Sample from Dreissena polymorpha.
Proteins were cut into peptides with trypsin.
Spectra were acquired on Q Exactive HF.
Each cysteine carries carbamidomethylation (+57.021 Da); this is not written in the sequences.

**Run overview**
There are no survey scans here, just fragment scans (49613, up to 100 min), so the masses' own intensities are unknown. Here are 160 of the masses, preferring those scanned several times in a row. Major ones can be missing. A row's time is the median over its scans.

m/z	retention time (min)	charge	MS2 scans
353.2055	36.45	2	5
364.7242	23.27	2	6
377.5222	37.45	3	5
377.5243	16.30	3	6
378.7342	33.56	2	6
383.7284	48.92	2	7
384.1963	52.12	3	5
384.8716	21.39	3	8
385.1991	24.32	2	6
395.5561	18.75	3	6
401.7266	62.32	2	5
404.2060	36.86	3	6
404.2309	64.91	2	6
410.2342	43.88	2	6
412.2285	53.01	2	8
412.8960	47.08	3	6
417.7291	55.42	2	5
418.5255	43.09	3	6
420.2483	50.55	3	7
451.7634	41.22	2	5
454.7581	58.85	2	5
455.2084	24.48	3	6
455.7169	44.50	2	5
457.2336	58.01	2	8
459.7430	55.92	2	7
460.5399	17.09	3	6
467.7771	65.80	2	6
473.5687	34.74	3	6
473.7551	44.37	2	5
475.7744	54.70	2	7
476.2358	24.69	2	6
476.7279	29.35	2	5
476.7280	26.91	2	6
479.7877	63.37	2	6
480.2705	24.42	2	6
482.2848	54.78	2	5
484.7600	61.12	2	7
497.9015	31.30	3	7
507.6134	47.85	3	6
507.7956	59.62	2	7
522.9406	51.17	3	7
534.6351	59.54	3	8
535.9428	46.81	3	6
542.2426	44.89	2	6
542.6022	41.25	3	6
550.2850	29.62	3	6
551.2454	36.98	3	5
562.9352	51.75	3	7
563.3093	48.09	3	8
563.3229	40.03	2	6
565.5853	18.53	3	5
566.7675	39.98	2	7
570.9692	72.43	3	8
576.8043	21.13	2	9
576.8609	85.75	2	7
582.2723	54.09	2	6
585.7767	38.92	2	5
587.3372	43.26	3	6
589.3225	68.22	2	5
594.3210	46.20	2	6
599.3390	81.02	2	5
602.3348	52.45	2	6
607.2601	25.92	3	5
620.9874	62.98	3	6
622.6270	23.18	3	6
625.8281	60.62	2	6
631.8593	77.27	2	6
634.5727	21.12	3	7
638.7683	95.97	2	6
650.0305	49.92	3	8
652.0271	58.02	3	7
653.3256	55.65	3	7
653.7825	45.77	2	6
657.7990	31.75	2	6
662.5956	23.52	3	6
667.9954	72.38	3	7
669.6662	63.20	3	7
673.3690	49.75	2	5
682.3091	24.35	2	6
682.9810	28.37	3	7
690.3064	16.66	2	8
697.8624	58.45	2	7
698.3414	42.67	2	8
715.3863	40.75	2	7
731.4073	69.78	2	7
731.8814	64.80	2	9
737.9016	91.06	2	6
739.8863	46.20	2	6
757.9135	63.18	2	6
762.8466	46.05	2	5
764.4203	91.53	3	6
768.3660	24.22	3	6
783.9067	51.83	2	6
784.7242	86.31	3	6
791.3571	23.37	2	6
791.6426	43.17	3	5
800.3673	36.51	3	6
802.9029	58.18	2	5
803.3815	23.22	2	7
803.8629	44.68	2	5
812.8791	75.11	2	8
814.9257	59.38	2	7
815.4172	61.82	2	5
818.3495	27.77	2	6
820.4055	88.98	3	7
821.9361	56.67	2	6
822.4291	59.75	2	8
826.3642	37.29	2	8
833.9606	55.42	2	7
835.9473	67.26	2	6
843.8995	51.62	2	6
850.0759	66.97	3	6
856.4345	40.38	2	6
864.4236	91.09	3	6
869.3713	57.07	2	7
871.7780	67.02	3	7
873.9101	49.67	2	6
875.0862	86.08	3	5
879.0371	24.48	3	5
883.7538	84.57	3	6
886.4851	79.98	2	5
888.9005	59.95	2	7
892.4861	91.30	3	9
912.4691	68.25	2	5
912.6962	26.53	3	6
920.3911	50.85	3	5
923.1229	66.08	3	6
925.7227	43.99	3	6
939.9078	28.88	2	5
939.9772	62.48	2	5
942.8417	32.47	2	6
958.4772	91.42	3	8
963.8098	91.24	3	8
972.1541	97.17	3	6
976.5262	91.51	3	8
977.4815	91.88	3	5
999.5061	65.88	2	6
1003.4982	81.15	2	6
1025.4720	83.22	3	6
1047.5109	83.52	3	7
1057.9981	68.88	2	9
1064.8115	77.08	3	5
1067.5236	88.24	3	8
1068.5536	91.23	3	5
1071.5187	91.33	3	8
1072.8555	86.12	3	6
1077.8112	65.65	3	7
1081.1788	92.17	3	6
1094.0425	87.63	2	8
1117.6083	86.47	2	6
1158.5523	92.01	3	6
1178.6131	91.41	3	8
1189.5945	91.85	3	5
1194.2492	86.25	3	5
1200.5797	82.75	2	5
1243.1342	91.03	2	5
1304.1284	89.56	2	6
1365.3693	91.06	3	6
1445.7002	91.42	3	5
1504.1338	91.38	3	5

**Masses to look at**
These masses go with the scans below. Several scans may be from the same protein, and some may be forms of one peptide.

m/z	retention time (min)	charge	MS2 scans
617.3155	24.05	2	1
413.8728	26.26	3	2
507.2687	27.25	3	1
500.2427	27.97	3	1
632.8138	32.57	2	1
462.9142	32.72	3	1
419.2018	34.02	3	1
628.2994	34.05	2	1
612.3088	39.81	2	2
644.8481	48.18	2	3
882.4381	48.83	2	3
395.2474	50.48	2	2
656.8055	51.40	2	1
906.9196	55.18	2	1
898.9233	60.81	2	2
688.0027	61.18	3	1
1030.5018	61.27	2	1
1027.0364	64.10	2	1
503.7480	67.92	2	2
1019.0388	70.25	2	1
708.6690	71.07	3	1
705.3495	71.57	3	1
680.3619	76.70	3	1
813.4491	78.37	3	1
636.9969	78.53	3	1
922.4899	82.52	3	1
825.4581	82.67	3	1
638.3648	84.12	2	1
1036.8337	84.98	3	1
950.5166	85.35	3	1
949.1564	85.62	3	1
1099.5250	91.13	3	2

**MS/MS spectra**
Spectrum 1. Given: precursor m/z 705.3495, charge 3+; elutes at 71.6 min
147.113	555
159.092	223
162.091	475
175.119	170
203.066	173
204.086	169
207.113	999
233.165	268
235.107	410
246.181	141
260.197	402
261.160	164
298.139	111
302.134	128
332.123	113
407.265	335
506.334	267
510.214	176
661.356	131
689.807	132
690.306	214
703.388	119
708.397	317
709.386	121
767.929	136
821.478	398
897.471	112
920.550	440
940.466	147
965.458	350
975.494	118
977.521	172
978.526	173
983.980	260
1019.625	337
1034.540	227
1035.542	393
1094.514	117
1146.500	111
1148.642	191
Sequence: FSDDDGENSKVVLSDVFIK, probability 0.99
Source protein: Uncharacterized protein (DPMN_083583, A0A9D3YCU6)
Annotated peaks:
y1	147.113
int(SD)	203.066
a2	207.113
int(FI-CO)	233.165
b2	235.107
y2	260.197
int(FI)	261.160
int(SDV)	302.134
b3-H2O	332.123
y3	407.265
y4	506.334
y6	708.397
y14²⁺	767.929
y7	821.478
y8	920.550
y17²⁺	940.466
y18²⁺	983.980
y9	1019.625

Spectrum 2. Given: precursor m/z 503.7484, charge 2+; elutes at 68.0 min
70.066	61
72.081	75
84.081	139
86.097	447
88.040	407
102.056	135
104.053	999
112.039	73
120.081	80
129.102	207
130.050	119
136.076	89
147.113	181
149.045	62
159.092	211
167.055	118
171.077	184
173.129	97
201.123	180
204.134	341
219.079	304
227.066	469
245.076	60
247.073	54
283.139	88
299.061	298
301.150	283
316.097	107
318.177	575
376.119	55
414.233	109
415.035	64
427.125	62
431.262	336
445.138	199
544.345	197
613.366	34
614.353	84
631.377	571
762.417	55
Sequence: (+42.01)-SDMSLLNGK, probability 0.99
Source protein: Uncharacterized protein (DPMN_194090, A0A9D3Y3I4)
Annotated peaks:
immonium K-NH3	84.081
immonium L/I	86.097
immonium D	88.040
a1	102.056
immonium M	104.053
y1-H2O	129.102
b1	130.050
y1	147.113
int(SL-CO)	173.129
int(SL)	201.123
y2	204.134
int(MS)	219.079
b2-H2O	227.066
b2	245.076
int(DM)	247.073
y3-NH3	301.150
y3	318.177
b3	376.119
y4-NH3	414.233
y4	431.262
b4-H2O	445.138
y5	544.345
y6-H2O	613.366
y6-NH3	614.353
y6	631.377
y7	762.417

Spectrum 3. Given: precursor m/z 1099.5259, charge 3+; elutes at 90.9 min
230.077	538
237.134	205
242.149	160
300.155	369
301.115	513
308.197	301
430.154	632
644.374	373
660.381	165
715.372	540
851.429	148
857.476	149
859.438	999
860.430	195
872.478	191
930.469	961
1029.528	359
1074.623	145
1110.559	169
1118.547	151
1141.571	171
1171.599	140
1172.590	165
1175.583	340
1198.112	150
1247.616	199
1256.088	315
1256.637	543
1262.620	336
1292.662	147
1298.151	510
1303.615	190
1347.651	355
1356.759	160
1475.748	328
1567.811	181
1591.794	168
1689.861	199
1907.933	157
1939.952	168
Sequence: NDAEIQIYEALETDVDKTQMDLDELINR as its M+2 isotope, probability 0.60 / NDAEIQ(+0.98)IYEALETDVDKTQMDLDELINR as its M+1 isotope, probability 0.25
The extra dalton could be deamidation or an isotope peak.
Source protein: Uncharacterized protein (DPMN_083583, A0A9D3YCU6)
Annotated peaks (top candidate):
b2	230.077
b3	301.115
b4	430.154
y5	644.374
y7	872.478
y9	1118.547
y21²⁺	1256.088
y22-H2O²⁺	1303.615
y11	1347.651
y12	1475.748
y14	1689.861

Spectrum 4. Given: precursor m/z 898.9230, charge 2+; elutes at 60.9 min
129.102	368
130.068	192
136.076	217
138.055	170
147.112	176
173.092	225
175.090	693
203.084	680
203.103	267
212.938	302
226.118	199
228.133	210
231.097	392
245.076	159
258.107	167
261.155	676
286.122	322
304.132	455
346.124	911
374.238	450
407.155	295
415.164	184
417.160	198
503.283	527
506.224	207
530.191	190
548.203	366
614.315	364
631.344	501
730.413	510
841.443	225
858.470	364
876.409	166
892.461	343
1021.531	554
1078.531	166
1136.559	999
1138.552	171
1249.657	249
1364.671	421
Sequence: MATEDIDYQVQELNK, probability 0.99
Source protein: Uncharacterized protein (DPMN_083583, A0A9D3YCU6)
Annotated peaks:
y1-H2O	129.102
immonium Y	136.076
y1	147.112
int(AT)	173.092
a2	175.090
b2	203.084
int(TE-CO)	203.103
int(QV)	228.133
int(TE)	231.097
int(ED)	245.076
int(QE)	258.107
y2	261.155
b3-H2O	286.122
b3	304.132
int(TED)	346.124
y3	374.238
int(DYQ)	407.155
b4-H2O	415.164
int(ATED)	417.160
y4	503.283
int(DYQV)	506.224
b5-H2O	530.191
b5	548.203
y5-NH3	614.315
y5	631.344
y6	730.413
y7-NH3	841.443
y7	858.470
y8	1021.531
y9	1136.559
y10	1249.657
y11	1364.671

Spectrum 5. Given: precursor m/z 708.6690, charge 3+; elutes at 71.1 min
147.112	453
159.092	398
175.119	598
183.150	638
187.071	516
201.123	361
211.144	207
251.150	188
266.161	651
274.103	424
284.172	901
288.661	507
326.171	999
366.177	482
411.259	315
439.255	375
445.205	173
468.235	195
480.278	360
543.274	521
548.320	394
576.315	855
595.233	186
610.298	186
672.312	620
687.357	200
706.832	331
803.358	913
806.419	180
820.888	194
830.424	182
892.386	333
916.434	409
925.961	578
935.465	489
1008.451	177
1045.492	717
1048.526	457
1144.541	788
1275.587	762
Sequence: SGEPIDLHMVEIMEMQHK, probability 0.99
Source protein: T-complex protein 1 subunit zeta (DPMN_011215, A0A9D4N4L4)
Annotated peaks:
y1	147.112
int(PI-CO)	183.150
int(GE)	187.071
int(PI)	211.144
int(LH)	251.150
y2-H2O	266.161
b3	274.103
y2	284.172
int(PID)	326.171
int(DLH)	366.177
int(PIDL)	439.255
y4	543.274
int(PIDLH)	576.315
y5	672.312
y11²⁺	706.832
y6	803.358
y13²⁺	820.888
y7	916.434
y15²⁺	925.961
y8	1045.492
y9	1144.541
y10	1275.587

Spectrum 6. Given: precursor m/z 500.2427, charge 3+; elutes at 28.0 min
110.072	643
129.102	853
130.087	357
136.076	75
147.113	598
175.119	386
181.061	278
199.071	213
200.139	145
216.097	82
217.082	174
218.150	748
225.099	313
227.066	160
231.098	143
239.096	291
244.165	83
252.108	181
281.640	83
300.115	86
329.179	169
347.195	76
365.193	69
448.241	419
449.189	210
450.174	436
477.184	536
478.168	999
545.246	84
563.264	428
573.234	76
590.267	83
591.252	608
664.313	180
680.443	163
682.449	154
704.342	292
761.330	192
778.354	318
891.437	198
Sequence: unassigned

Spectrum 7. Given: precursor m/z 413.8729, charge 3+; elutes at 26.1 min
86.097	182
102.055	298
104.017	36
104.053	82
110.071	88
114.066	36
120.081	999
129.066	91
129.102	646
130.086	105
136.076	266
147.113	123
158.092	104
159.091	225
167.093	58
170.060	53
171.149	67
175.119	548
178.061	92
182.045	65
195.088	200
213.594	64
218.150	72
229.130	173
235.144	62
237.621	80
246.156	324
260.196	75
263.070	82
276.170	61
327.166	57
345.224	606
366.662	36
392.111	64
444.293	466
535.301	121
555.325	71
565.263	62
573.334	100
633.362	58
Sequence: FKDM(+15.99)EEVVAR, probability 0.98
Source protein: Omega-crystallin (DPMN_143512, A0A9D4GGH5)
Annotated peaks:
immonium E	102.055
immonium M	104.053
immonium F	120.081
y1-NH3	158.092
y1	175.119
y2-NH3	229.130
y2	246.156
int(DM(+15.99))	263.070
b2	276.170
y3	345.224
int(DM(+15.99)E)	392.111
y4	444.293
y5-H2O	555.325
y5	573.334

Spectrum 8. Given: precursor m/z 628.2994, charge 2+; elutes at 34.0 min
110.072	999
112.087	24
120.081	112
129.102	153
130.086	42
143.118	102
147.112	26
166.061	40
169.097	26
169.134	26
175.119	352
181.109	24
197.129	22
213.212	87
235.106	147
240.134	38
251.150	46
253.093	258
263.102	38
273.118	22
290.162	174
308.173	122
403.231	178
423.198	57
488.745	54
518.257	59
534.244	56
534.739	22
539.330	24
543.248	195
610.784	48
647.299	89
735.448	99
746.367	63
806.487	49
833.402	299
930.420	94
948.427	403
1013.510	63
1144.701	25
Sequence: GLHDSVEDIDR, probability 0.99
Source protein: Uncharacterized protein (DPMN_083583, A0A9D3YCU6)
Annotated peaks:
immonium H	110.072
immonium R-NH3	112.087
a2	143.118
y1	175.119
int(LH)	251.150
int(HD)	253.093
y2-NH3	273.118
b3-H2O	290.162
b3	308.173
y3	403.231
b4	423.198
y4	518.257
y9-H2O²⁺	534.244
y9-NH3²⁺	534.739
y9²⁺	543.248
y5	647.299
y6	746.367
y7	833.402
y8-H2O	930.420
y8	948.427

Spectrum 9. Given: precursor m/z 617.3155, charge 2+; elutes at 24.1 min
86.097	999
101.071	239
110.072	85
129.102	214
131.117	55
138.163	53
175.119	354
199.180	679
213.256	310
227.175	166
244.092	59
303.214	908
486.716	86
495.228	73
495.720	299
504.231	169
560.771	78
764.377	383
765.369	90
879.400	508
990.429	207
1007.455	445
Sequence: LLQDSQMDKR, probability 0.99
Source protein: Uncharacterized protein (DPMN_083583, A0A9D3YCU6)
Annotated peaks:
immonium L/I	86.097
immonium Q	101.071
y1	175.119
a2	199.180
b2	227.175
int(QD)	244.092
y2	303.214
y8-H2O²⁺	495.228
y8-NH3²⁺	495.720
y8²⁺	504.231
y9²⁺	560.771
y6	764.377
y7	879.400
y8-NH3	990.429
y8	1007.455

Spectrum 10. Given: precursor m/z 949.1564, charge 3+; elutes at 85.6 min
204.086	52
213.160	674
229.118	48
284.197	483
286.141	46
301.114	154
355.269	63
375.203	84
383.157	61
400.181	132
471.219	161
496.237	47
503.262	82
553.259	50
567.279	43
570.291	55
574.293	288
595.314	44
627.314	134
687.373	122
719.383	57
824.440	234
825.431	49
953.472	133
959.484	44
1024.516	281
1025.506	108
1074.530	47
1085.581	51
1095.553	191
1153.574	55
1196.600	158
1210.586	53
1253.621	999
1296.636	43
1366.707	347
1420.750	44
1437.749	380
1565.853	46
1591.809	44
Sequence: no reliable match

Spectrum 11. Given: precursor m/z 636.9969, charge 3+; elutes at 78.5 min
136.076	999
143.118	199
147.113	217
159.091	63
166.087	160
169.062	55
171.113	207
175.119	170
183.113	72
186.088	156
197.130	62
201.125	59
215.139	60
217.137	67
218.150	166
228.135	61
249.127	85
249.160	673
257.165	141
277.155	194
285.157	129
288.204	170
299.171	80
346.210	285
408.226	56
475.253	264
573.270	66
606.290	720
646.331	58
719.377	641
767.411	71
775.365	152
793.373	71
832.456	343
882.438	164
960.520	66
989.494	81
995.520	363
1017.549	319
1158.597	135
Sequence: VAFTGSTEVGQLIMEGAAK, probability 0.99
Source protein: Omega-crystallin (DPMN_143512, A0A9D4GGH5)
Annotated peaks:
a2	143.118
y1	147.113
b2	171.113
int(GQ)	186.088
y2-NH3	201.125
y2	218.150
int(VGQ)	285.157
int(GQL)	299.171
y4	346.210
y5	475.253
y6	606.290
y7	719.377
b8-H2O	775.365
b8	793.373
y8	832.456
y9	960.520
y10	1017.549

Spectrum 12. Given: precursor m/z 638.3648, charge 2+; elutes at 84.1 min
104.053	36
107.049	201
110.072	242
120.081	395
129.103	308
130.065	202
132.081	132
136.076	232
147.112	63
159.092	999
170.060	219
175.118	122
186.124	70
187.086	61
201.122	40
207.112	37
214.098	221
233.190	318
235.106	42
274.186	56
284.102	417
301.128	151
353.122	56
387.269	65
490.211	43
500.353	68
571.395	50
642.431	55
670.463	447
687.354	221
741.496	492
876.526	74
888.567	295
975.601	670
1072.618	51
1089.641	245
Sequence: WNSFAGLLIRV, probability 0.99
Source protein: C1q domain-containing protein (DPMN_144285, A0A9D4GEL6)
Annotated peaks:
immonium F	120.081
immonium W	159.092
int(SF-CO)	207.112
int(SF)	235.106
y2	274.186
b2-NH3	284.102
b2	301.128
y3	387.269
y4	500.353
y6	670.463
y7	741.496
y8	888.567
y9	975.601
y10-NH3	1072.618
y10	1089.641

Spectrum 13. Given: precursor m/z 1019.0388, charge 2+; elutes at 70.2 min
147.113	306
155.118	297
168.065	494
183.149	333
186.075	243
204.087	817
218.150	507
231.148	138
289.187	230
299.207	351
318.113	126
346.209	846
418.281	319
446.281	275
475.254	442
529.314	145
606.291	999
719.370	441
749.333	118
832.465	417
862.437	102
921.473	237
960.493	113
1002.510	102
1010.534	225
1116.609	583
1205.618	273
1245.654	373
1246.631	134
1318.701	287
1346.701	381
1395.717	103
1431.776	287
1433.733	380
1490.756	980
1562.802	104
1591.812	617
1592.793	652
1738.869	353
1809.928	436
Relative to scan 11, this peptide measures about 128.09 Da heavier. Recurring here: that scan's y1, y2, y4, y5, y6, y7 and y8. Moved by the same mass: that scan's b2 to 299.207 (b3 here), b8 to 921.473 (b9 here).
Sequence: KVAFTGSTEVGQLIMEGAAK, probability 0.99
Source protein: Omega-crystallin (DPMN_143512, A0A9D4GGH5)
Annotated peaks:
y1	147.113
y2	218.150
y3	289.187
b3	299.207
int(MEG)	318.113
y4	346.209
a4	418.281
b4	446.281
y5	475.254
b5-H2O	529.314
y6	606.291
y7	719.370
y8	832.465
b9	921.473
parent-NH3²⁺	1010.534
y11	1116.609
b12	1205.618
y12	1245.654
b13	1318.701
y13	1346.701
b14	1431.776
y14	1433.733
y15	1490.756
y16	1591.812
y17	1738.869

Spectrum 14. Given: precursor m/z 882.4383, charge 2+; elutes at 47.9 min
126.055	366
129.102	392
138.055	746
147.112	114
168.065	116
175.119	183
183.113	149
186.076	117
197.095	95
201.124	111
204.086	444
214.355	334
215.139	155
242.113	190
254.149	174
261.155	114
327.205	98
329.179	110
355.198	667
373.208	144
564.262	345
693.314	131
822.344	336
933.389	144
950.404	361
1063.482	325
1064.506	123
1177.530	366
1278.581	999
Sequence: LSATITNIQEESSENK, probability 0.75
Annotated peaks:
y1-H2O	129.102
y1	147.112
b2-H2O	183.113
b2	201.124
int(TI)	215.139
b3-H2O	254.149
y2	261.155
int(ITN)	329.179
b4-H2O	355.198
b4	373.208
y5	564.262
y7	822.344
y8-NH3	933.389
y8	950.404
y9	1063.482
y10	1177.530
y11	1278.581

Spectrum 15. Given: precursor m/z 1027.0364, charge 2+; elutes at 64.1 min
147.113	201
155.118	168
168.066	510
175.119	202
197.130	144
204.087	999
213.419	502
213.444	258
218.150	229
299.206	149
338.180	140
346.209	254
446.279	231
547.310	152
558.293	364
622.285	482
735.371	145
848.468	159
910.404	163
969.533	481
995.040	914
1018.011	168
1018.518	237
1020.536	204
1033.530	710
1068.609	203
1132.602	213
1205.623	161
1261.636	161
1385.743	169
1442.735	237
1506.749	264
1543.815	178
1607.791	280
Against scan 13, this peptide measures about 16.00 Da heavier. Recurring here: that scan's b3, b4, b12, y1, y2 and y4. Moved by the same mass: scan 13's y6 to 622.285, y7 to 735.371, y11 to 1132.602, y12 to 1261.636, y15 to 1506.749.
Sequence: KVAFTGSTEVGQLIM(+15.99)EGAAK, probability 0.99
Source protein: Omega-crystallin (DPMN_143512, A0A9D4GGH5)
Annotated peaks:
y1	147.113
y2	218.150
b3	299.206
y4	346.209
b4	446.279
y11-NH3²⁺	558.293
y6	622.285
y7	735.371
y10-CH4SO	969.533
parent-CH4SO²⁺	995.040
parent-NH3²⁺	1018.518
b10	1020.536
y10	1033.530
y11-CH4SO	1068.609
y11	1132.602
b12	1205.623
y12	1261.636
y15	1506.749
y16	1607.791

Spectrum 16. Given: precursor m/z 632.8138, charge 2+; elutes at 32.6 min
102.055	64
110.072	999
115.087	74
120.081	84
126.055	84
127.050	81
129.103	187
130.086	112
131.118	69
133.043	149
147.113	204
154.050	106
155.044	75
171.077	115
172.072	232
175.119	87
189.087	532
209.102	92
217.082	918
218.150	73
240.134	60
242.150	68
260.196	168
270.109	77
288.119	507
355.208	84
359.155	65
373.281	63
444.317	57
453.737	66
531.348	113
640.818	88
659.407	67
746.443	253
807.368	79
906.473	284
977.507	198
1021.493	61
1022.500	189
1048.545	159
Sequence: SEAACSQSAILK, probability 0.99
Source protein: Uncharacterized protein (DPMN_083583, A0A9D3YCU6)
Annotated peaks:
immonium E	102.055
y1-H2O	129.103
y1-NH3	130.086
immonium C(cam)	133.043
y1	147.113
a2	189.087
b2	217.082
y2	260.196
b3-H2O	270.109
b3	288.119
b4	359.155
y3	373.281
y4	444.317
y8²⁺	453.737
y5	531.348
y6	659.407
y7	746.443
y8	906.473
y9	977.507
y10	1048.545

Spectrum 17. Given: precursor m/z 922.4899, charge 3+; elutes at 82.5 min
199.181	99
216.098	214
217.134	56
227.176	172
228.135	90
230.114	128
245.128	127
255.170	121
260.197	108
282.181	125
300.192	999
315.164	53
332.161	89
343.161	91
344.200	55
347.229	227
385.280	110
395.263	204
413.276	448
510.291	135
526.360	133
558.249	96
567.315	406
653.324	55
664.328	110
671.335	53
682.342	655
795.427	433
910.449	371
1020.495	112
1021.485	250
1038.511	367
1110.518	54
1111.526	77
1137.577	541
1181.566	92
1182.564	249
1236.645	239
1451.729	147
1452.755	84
Sequence: unknown

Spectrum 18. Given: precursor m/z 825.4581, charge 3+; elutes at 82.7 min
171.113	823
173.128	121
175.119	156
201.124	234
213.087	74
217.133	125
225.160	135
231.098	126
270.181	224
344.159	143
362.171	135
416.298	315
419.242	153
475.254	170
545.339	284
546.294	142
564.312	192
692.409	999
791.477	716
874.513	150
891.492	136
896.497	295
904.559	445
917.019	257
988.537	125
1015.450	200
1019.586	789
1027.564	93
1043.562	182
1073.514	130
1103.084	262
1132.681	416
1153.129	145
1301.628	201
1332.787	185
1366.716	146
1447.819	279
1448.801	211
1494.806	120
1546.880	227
Sequence: VAVTENGEKVDSLLDLVFELRK, probability 0.99
Source protein: Uncharacterized protein (DPMN_083583, A0A9D3YCU6)
Annotated peaks:
b2	171.113
int(VT-CO)	173.128
int(VT)	201.124
int(TE-H2O)	213.087
int(TE)	231.098
b3	270.181
y3	416.298
int(DLVF)	475.254
y4	545.339
y5	692.409
y6	791.477
y7	904.559
y8	1019.586
y18-H2O²⁺	1043.562
y19²⁺	1103.084
y9	1132.681
y11	1332.787
y12	1447.819
y13	1546.880

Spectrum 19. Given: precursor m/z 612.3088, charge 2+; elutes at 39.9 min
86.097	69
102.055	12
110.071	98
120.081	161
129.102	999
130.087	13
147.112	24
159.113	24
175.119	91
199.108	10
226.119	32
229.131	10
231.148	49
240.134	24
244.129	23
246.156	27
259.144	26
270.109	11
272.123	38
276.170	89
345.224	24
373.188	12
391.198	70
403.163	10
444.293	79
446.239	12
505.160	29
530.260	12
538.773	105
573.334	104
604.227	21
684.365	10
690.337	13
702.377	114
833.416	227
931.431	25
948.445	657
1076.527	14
Relative to scan 7, this peptide measures about 15.99 Da lighter. Shared peaks include that scan's b2, y1, y2, y3, y4 and y5.
Sequence: FKDMEEVVAR, probability 0.99
Source protein: Omega-crystallin (DPMN_143512, A0A9D4GGH5)
Annotated peaks:
immonium E	102.055
immonium F	120.081
y1	175.119
y2-NH3	229.131
int(KD)	244.129
y2	246.156
b2-NH3	259.144
b2	276.170
y3	345.224
b3-H2O	373.188
b3	391.198
y4	444.293
int(DMEE)	505.160
y9-NH3²⁺	530.260
y9²⁺	538.773
y5	573.334
y6-H2O	684.365
y6	702.377
y7	833.416
y8	948.445

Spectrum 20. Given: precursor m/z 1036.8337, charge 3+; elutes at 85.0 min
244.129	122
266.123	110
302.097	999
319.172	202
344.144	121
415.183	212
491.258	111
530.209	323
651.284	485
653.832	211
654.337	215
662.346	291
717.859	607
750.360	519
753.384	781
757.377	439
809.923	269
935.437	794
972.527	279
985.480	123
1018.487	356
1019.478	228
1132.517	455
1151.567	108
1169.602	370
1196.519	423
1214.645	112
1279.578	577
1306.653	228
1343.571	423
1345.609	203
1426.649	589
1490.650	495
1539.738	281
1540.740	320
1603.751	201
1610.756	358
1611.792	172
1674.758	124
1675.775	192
Sequence: DADLDKVVELAHQALFFNM(+15.99)GQVCTAGSR, probability 0.99
Source protein: Omega-crystallin (DPMN_143512, A0A9D4GGH5)
Annotated peaks:
int(DK)	244.129
int(HQ)	266.123
b3	302.097
y3	319.172
int(DLD)	344.144
b4	415.183
y5	491.258
b5	530.209
y6	651.284
b12²⁺	653.832
b12²⁺ 13C	654.337
b13²⁺	717.859
y7	750.360
b14²⁺	753.384
b7	757.377
b15²⁺	809.923
y9	935.437
b9	985.480
y11-CH4SO	1132.517
b11	1169.602
y11	1196.519
y12-CH4SO	1279.578
b12	1306.653
y12	1343.571
y13-CH4SO	1426.649
y13	1490.650
y14-CH4SO	1539.738
y14-CH4SO 13C	1540.740
y14	1603.751
y15	1674.758
y15 13C	1675.775

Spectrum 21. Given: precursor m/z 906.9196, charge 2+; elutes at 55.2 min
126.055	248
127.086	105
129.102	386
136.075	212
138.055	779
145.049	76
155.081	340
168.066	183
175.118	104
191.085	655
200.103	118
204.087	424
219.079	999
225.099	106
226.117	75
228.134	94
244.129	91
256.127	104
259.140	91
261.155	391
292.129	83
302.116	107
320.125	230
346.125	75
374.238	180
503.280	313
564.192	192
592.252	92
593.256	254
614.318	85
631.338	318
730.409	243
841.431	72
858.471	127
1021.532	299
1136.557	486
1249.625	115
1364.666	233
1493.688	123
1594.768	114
Compared with scan 4, this peptide measures about 15.99 Da heavier. The peaks in common include scan 4's y3, y4, y5, y6, y7, y8, y9 and y11. Shifted by that mass: scan 4's b2 to 219.079, b3 to 320.125, b5 to 564.192.
Sequence: M(+15.99)ATEDIDYQVQELNK, probability 0.99
Source protein: Uncharacterized protein (DPMN_083583, A0A9D3YCU6)
Annotated peaks:
y1-H2O	129.102
immonium Y	136.075
b2-CH4SO	155.081
a2	191.085
b2	219.079
int(QV)	228.134
y2-NH3	244.129
b3-CH4SO	256.127
y2	261.155
a3	292.129
b3-H2O	302.116
b3	320.125
int(TED)	346.125
y3	374.238
y4	503.280
b5	564.192
y5-NH3	614.318
y5	631.338
y6	730.409
y7-NH3	841.431
y7	858.471
y8	1021.532
y9	1136.557
y10	1249.625
y11	1364.666
y12	1493.688
y13	1594.768

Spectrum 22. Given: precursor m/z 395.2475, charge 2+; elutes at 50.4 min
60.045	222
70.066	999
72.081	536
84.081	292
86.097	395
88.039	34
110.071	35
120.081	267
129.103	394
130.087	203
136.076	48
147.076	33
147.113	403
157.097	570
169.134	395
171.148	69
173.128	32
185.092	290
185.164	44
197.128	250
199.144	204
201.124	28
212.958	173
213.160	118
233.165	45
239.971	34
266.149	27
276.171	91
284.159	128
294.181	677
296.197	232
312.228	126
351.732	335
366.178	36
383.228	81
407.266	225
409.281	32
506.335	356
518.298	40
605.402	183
Sequence: SPVVIFK, probability 0.99
Source protein: Omega-crystallin (DPMN_143512, A0A9D4GGH5)
Annotated peaks:
a1	60.045
immonium P	70.066
immonium V	72.081
immonium K-NH3	84.081
immonium L/I	86.097
immonium F	120.081
y1-H2O	129.103
y1-NH3	130.087
y1	147.113
a2	157.097
int(PV-CO)	169.134
int(VV-CO)	171.148
b2	185.092
int(VI-CO)	185.164
int(PV)	197.128
int(VV)	199.144
int(VI)	213.160
b3-H2O	266.149
y2-H2O	276.171
b3	284.159
y2	294.181
int(PVV)	296.197
int(VVI)	312.228
y6²⁺	351.732
b4	383.228
y3	407.266
int(PVVI)	409.281
y4	506.335
y5	605.402

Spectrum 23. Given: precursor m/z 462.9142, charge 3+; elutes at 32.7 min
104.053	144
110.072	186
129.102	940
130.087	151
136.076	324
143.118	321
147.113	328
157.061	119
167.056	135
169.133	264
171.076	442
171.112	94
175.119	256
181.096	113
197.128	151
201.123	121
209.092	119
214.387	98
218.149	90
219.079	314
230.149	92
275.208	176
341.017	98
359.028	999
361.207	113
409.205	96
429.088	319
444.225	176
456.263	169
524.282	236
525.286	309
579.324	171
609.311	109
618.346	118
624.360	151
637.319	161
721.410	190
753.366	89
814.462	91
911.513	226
Sequence: DMTKPPVDIDKK, probability 0.90
Source protein: Uncharacterized protein (DPMN_083583, A0A9D3YCU6)
Annotated peaks:
immonium M	104.053
y1-H2O	129.102
y1-NH3	130.087
y1	147.113
a2	219.079
y2	275.208
y8²⁺	456.263
y5	618.346
y7	814.462
y8	911.513

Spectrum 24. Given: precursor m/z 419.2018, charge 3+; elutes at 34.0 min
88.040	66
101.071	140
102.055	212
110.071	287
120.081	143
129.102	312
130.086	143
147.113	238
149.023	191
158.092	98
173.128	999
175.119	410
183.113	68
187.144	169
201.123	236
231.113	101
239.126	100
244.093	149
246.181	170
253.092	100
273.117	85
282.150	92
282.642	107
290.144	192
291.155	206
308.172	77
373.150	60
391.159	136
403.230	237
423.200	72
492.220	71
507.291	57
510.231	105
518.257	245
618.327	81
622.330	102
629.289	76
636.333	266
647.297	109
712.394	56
Same neutral mass as scan 8, in a different charge state and at about the same time. Recurring here: scan 8's b3, b4, y1, y3, y4 and y5.
Sequence: GLHDSVEDIDR, probability 0.99
Source protein: Uncharacterized protein (DPMN_083583, A0A9D3YCU6)
Annotated peaks:
immonium D	88.040
immonium E	102.055
immonium H	110.071
y1-NH3	158.092
y1	175.119
y2-NH3	273.117
y2	290.144
b3	308.172
y3	403.230
b4	423.200
b5-H2O	492.220
b5	510.231
y4	518.257
y5-H2O	629.289
y5	647.297

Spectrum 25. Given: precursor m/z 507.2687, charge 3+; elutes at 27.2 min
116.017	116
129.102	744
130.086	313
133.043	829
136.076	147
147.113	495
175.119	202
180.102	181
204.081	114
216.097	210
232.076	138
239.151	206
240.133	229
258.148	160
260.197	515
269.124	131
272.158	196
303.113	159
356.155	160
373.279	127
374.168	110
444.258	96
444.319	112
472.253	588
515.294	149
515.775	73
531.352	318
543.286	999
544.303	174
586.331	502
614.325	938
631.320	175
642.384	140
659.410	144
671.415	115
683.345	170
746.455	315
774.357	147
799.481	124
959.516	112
Relative to scan 16, the neutral mass is about 255.17 Da heavier. Recurring here: scan 16's y1, y2, y3, y4, y5 and y6. Shifted by that mass: scan 16's b2 to 472.253 (b4 here), b3 to 543.286 (b5 here), b4 to 614.325 (b6 here).
Sequence: VRSEAACSQSAILK, probability 0.99
Source protein: Uncharacterized protein (DPMN_083583, A0A9D3YCU6)
Annotated peaks:
y1-H2O	129.102
y1-NH3	130.086
immonium C(cam)	133.043
y1	147.113
int(AC-CO)	204.081
int(SQ)	216.097
int(AC)	232.076
b2-NH3	239.151
y2	260.197
int(SAI)	272.158
int(AAC)	303.113
y3	373.279
int(SQSA)	374.168
a4	444.258
y4	444.319
b4	472.253
a5	515.294
y10-H2O²⁺	515.775
y5	531.352
b5	543.286
a6	586.331
b6	614.325
y6-NH3	642.384
y6	659.410
b7	774.357

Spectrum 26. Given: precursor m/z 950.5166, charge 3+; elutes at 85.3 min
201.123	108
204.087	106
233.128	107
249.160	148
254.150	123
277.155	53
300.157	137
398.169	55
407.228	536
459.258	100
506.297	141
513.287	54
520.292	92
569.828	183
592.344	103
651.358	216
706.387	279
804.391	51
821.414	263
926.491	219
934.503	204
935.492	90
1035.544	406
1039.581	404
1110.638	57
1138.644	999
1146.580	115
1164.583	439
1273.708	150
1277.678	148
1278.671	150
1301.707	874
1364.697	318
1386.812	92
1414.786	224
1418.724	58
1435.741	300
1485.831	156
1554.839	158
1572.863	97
Sequence: LADLIERDIVYIASLETLDNGKPYK, probability 0.99
Source protein: Omega-crystallin (DPMN_143512, A0A9D4GGH5)
Annotated peaks:
int(SL)	201.123
int(YI-CO)	249.160
int(YI)	277.155
b3	300.157
y3	407.228
b9²⁺	520.292
b10²⁺	569.828
y5	592.344
b11²⁺	651.358
y6	706.387
y7-NH3	804.391
y7	821.414
b8	926.491
y8	934.503
y9	1035.544
b9	1039.581
b10	1138.644
y10-H2O	1146.580
y10	1164.583
a11	1273.708
y11	1277.678
y11 13C	1278.671
b11	1301.707
y12	1364.697
b12	1414.786
y13-NH3	1418.724
y13	1435.741
b13	1485.831
b14-H2O	1554.839
b14	1572.863

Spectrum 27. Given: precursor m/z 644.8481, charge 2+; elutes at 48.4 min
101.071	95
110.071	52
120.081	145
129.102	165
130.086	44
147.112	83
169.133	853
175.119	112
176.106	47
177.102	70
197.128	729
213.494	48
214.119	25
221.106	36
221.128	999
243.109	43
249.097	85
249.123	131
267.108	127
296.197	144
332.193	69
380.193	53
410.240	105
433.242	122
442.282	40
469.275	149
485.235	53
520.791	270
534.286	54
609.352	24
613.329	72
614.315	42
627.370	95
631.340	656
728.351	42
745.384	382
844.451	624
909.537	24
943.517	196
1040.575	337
Sequence: TFPVVNPTTGQK, probability 0.99
Source protein: Omega-crystallin (DPMN_143512, A0A9D4GGH5)
Annotated peaks:
immonium Q	101.071
immonium F	120.081
y1-H2O	129.102
y1-NH3	130.086
y1	147.112
int(PV-CO)	169.133
int(PV)	197.128
int(VN)	214.119
a2	221.128
b2	249.123
int(PVV)	296.197
y3	332.193
int(PVVN)	410.240
y4	433.242
int(PTTGQ)	485.235
y10²⁺	520.791
y5	534.286
y6-H2O	613.329
y6-NH3	614.315
y6	631.340
y7-NH3	728.351
y7	745.384
y8	844.451
y9	943.517
y10	1040.575

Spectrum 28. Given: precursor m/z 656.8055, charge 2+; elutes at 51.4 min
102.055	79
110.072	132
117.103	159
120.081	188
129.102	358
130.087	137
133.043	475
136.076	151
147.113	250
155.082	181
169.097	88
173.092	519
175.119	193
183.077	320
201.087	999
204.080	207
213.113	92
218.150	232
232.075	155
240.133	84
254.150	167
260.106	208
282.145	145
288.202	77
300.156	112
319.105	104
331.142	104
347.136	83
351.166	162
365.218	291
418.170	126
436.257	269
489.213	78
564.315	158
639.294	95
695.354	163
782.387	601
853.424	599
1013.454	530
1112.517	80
Sequence: EAVCASMQAFAK, probability 0.99
Source protein: C1q domain-containing protein (DPMN_144285, A0A9D4GEL6)
Annotated peaks:
a1	102.055
immonium F	120.081
y1-H2O	129.102
y1-NH3	130.087
immonium C(cam)	133.043
y1	147.113
a2	173.092
b2-H2O	183.077
b2	201.087
int(CA-CO)	204.080
y2	218.150
int(CA)	232.075
int(VC)	260.106
b3-H2O	282.145
b3	300.156
int(CAS)	319.105
int(AVC)	331.142
int(SMQ)	347.136
y3	365.218
y4	436.257
y5	564.315
y6	695.354
y7	782.387
y8	853.424
y9	1013.454
y10	1112.517

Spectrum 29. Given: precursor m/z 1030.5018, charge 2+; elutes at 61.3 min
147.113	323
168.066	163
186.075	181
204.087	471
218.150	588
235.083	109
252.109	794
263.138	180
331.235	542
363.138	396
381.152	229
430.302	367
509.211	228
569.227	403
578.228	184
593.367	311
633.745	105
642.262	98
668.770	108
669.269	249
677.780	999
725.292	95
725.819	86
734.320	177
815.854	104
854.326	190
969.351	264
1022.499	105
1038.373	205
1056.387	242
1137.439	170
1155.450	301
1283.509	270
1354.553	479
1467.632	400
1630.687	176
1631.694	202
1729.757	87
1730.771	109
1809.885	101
Sequence: HNEQSEEDSVQALYVIAK, probability 0.99
Source protein: Uncharacterized protein (DPMN_083583, A0A9D3YCU6)
Annotated peaks:
y1	147.113
y2	218.150
b2-NH3	235.083
b2	252.109
int(YV)	263.138
y3	331.235
b3-H2O	363.138
b3	381.152
y4	430.302
b4	509.211
b10-H2O²⁺	569.227
b10²⁺	578.228
y5	593.367
b11-NH3²⁺	633.745
b11²⁺	642.262
b12-H2O²⁺	668.770
b12-NH3²⁺	669.269
b12²⁺	677.780
b6	725.292
b13²⁺	734.320
b14²⁺	815.854
b7	854.326
b8	969.351
b9-H2O	1038.373
b9	1056.387
b10-H2O	1137.439
b10	1155.450
b11	1283.509
b12	1354.553
b13	1467.632
b14	1630.687
b14 13C	1631.694
b15	1729.757
b15 13C	1730.771

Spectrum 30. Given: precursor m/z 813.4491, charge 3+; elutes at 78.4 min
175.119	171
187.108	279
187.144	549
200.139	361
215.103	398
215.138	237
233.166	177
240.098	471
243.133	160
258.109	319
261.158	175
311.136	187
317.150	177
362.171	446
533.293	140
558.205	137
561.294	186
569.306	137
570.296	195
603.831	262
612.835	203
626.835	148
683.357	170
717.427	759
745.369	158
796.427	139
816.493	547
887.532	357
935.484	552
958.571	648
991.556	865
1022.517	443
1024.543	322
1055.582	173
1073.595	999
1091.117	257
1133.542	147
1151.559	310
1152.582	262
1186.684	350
Sequence: not identified

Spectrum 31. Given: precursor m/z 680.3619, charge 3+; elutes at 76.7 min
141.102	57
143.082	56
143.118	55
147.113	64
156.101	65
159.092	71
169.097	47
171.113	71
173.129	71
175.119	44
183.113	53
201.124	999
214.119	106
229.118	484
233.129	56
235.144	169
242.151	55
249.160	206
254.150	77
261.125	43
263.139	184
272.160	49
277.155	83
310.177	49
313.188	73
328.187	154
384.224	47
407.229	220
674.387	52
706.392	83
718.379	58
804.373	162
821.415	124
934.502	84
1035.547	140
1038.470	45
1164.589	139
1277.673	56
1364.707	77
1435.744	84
Against scan 26, the neutral mass is about 810.46 Da lighter. Shared peaks include scan 26's y6, y7, y8, y9, y10, y11, y12 and y13. Moved by the same mass: scan 26's b9 to 229.118 (b2 here), b10 to 328.187 (b3 here).
Sequence: DIVYIASLETLDNGKPYK, probability 0.99
Source protein: Omega-crystallin (DPMN_143512, A0A9D4GGH5)
Annotated peaks:
y1	147.113
a2	201.124
b2	229.118
int(PY-CO)	233.129
int(VY-CO)	235.144
int(YI-CO)	249.160
int(IAS-H2O)	254.150
int(PY)	261.125
int(VY)	263.139
int(IAS)	272.160
int(YI)	277.155
y2	310.177
b3	328.187
y3	407.229
y6	706.392
y13²⁺	718.379
y7	821.415
y8	934.502
y9	1035.547
y10	1164.589
y11	1277.673
y12	1364.707
y13	1435.744

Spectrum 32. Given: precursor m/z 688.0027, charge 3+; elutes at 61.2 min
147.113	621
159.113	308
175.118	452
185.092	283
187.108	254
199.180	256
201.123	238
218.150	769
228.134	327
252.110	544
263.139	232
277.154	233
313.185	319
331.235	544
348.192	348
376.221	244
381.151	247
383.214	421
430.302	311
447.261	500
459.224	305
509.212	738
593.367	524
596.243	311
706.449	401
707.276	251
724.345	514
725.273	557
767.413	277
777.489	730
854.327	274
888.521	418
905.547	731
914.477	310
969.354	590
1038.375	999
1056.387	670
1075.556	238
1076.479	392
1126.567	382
Sequence: HNEQSEEDSVQALYVIAK as its M+2 isotope, probability 0.99
Source protein: Uncharacterized protein (DPMN_083583, A0A9D3YCU6)
Annotated peaks:
y1	147.113
int(SV-CO)	159.113
int(SV)	187.108
y2-NH3	201.123
y2	218.150
int(VQ)	228.134
b2	252.110
int(YV)	263.139
int(LY)	277.154
int(QAL)	313.185
y3	331.235
int(ALY)	348.192
int(LYV)	376.221
b3	381.151
y4	430.302
int(ALYV)	447.261
b4	509.212
y5	593.367
b5	596.243
y6	706.449
b6-H2O	707.276
y7	777.489
b7	854.327
y8-NH3	888.521
y8	905.547
b8	969.354
b9-H2O	1038.375
b9	1056.387

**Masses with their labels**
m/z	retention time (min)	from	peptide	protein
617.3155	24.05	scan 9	LLQDSQMDKR	Uncharacterized protein (A0A9D3YCU6)
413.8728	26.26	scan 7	FKDM(+15.99)EEVVAR	Omega-crystallin (A0A9D4GGH5)
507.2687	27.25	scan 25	VRSEAACSQSAILK	Uncharacterized protein (A0A9D3YCU6)
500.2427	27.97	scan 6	unknown	-
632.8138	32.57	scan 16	SEAACSQSAILK	Uncharacterized protein (A0A9D3YCU6)
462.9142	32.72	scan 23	DMTKPPVDIDKK	Uncharacterized protein (A0A9D3YCU6)
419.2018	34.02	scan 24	GLHDSVEDIDR	Uncharacterized protein (A0A9D3YCU6)
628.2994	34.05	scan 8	GLHDSVEDIDR	Uncharacterized protein (A0A9D3YCU6)
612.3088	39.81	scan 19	FKDMEEVVAR	Omega-crystallin (A0A9D4GGH5)
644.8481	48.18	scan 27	TFPVVNPTTGQK	Omega-crystallin (A0A9D4GGH5)
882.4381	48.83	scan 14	LSATITNIQEESSENK (uncertain)	-
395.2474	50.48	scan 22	SPVVIFK	Omega-crystallin (A0A9D4GGH5)
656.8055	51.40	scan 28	EAVCASMQAFAK	C1q domain-containing protein (A0A9D4GEL6)
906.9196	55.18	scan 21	M(+15.99)ATEDIDYQVQELNK	Uncharacterized protein (A0A9D3YCU6)
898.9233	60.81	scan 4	MATEDIDYQVQELNK	Uncharacterized protein (A0A9D3YCU6)
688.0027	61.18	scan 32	HNEQSEEDSVQALYVIAK as its M+2 isotope	Uncharacterized protein (A0A9D3YCU6)
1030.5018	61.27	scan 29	HNEQSEEDSVQALYVIAK	Uncharacterized protein (A0A9D3YCU6)
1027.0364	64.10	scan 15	KVAFTGSTEVGQLIM(+15.99)EGAAK	Omega-crystallin (A0A9D4GGH5)
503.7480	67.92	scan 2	(+42.01)-SDMSLLNGK	Uncharacterized protein (A0A9D3Y3I4)
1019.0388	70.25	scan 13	KVAFTGSTEVGQLIMEGAAK	Omega-crystallin (A0A9D4GGH5)
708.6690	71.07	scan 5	SGEPIDLHMVEIMEMQHK	T-complex protein 1 subunit zeta (A0A9D4N4L4)
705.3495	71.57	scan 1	FSDDDGENSKVVLSDVFIK	Uncharacterized protein (A0A9D3YCU6)
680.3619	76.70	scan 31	DIVYIASLETLDNGKPYK	Omega-crystallin (A0A9D4GGH5)
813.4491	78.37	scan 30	unknown	-
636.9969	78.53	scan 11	VAFTGSTEVGQLIMEGAAK	Omega-crystallin (A0A9D4GGH5)
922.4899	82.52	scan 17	unknown	-
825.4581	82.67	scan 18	VAVTENGEKVDSLLDLVFELRK	Uncharacterized protein (A0A9D3YCU6)
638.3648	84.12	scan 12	WNSFAGLLIRV	C1q domain-containing protein (A0A9D4GEL6)
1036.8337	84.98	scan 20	DADLDKVVELAHQALFFNM(+15.99)GQVCTAGSR	Omega-crystallin (A0A9D4GGH5)
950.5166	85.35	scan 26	LADLIERDIVYIASLETLDNGKPYK	Omega-crystallin (A0A9D4GGH5)
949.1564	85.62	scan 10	unknown	-
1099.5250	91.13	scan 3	NDAEIQIYEALETDVDKTQMDLDELINR as its M+2 isotope (uncertain)	Uncharacterized protein (A0A9D3YCU6)

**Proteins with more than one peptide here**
- Scans 1, 3, 4, 8, 9, 16, 18, 21, 23, 24, 25, 29 and 32: 10 peptides of Uncharacterized protein (DPMN_083583, A0A9D3YCU6). These scans cover residues 9-30, 122-139, 208-218, 233-251, 263-272, 286-300, 306-317, 474-501 and 532-545 of its 552 residues.
- Scans 7, 11, 13, 15, 19, 20, 22, 26, 27 and 31: 8 peptides of Omega-crystallin (DPMN_143512, A0A9D4GGH5). These scans cover residues 32-43, 87-111, 236-255, 269-303 and 406-415 of its 495 residues.
- Scans 12 and 28: 2 peptides of C1q domain-containing protein (DPMN_144285, A0A9D4GEL6). These scans cover residues 82-93 and 121-131 of its 131 residues.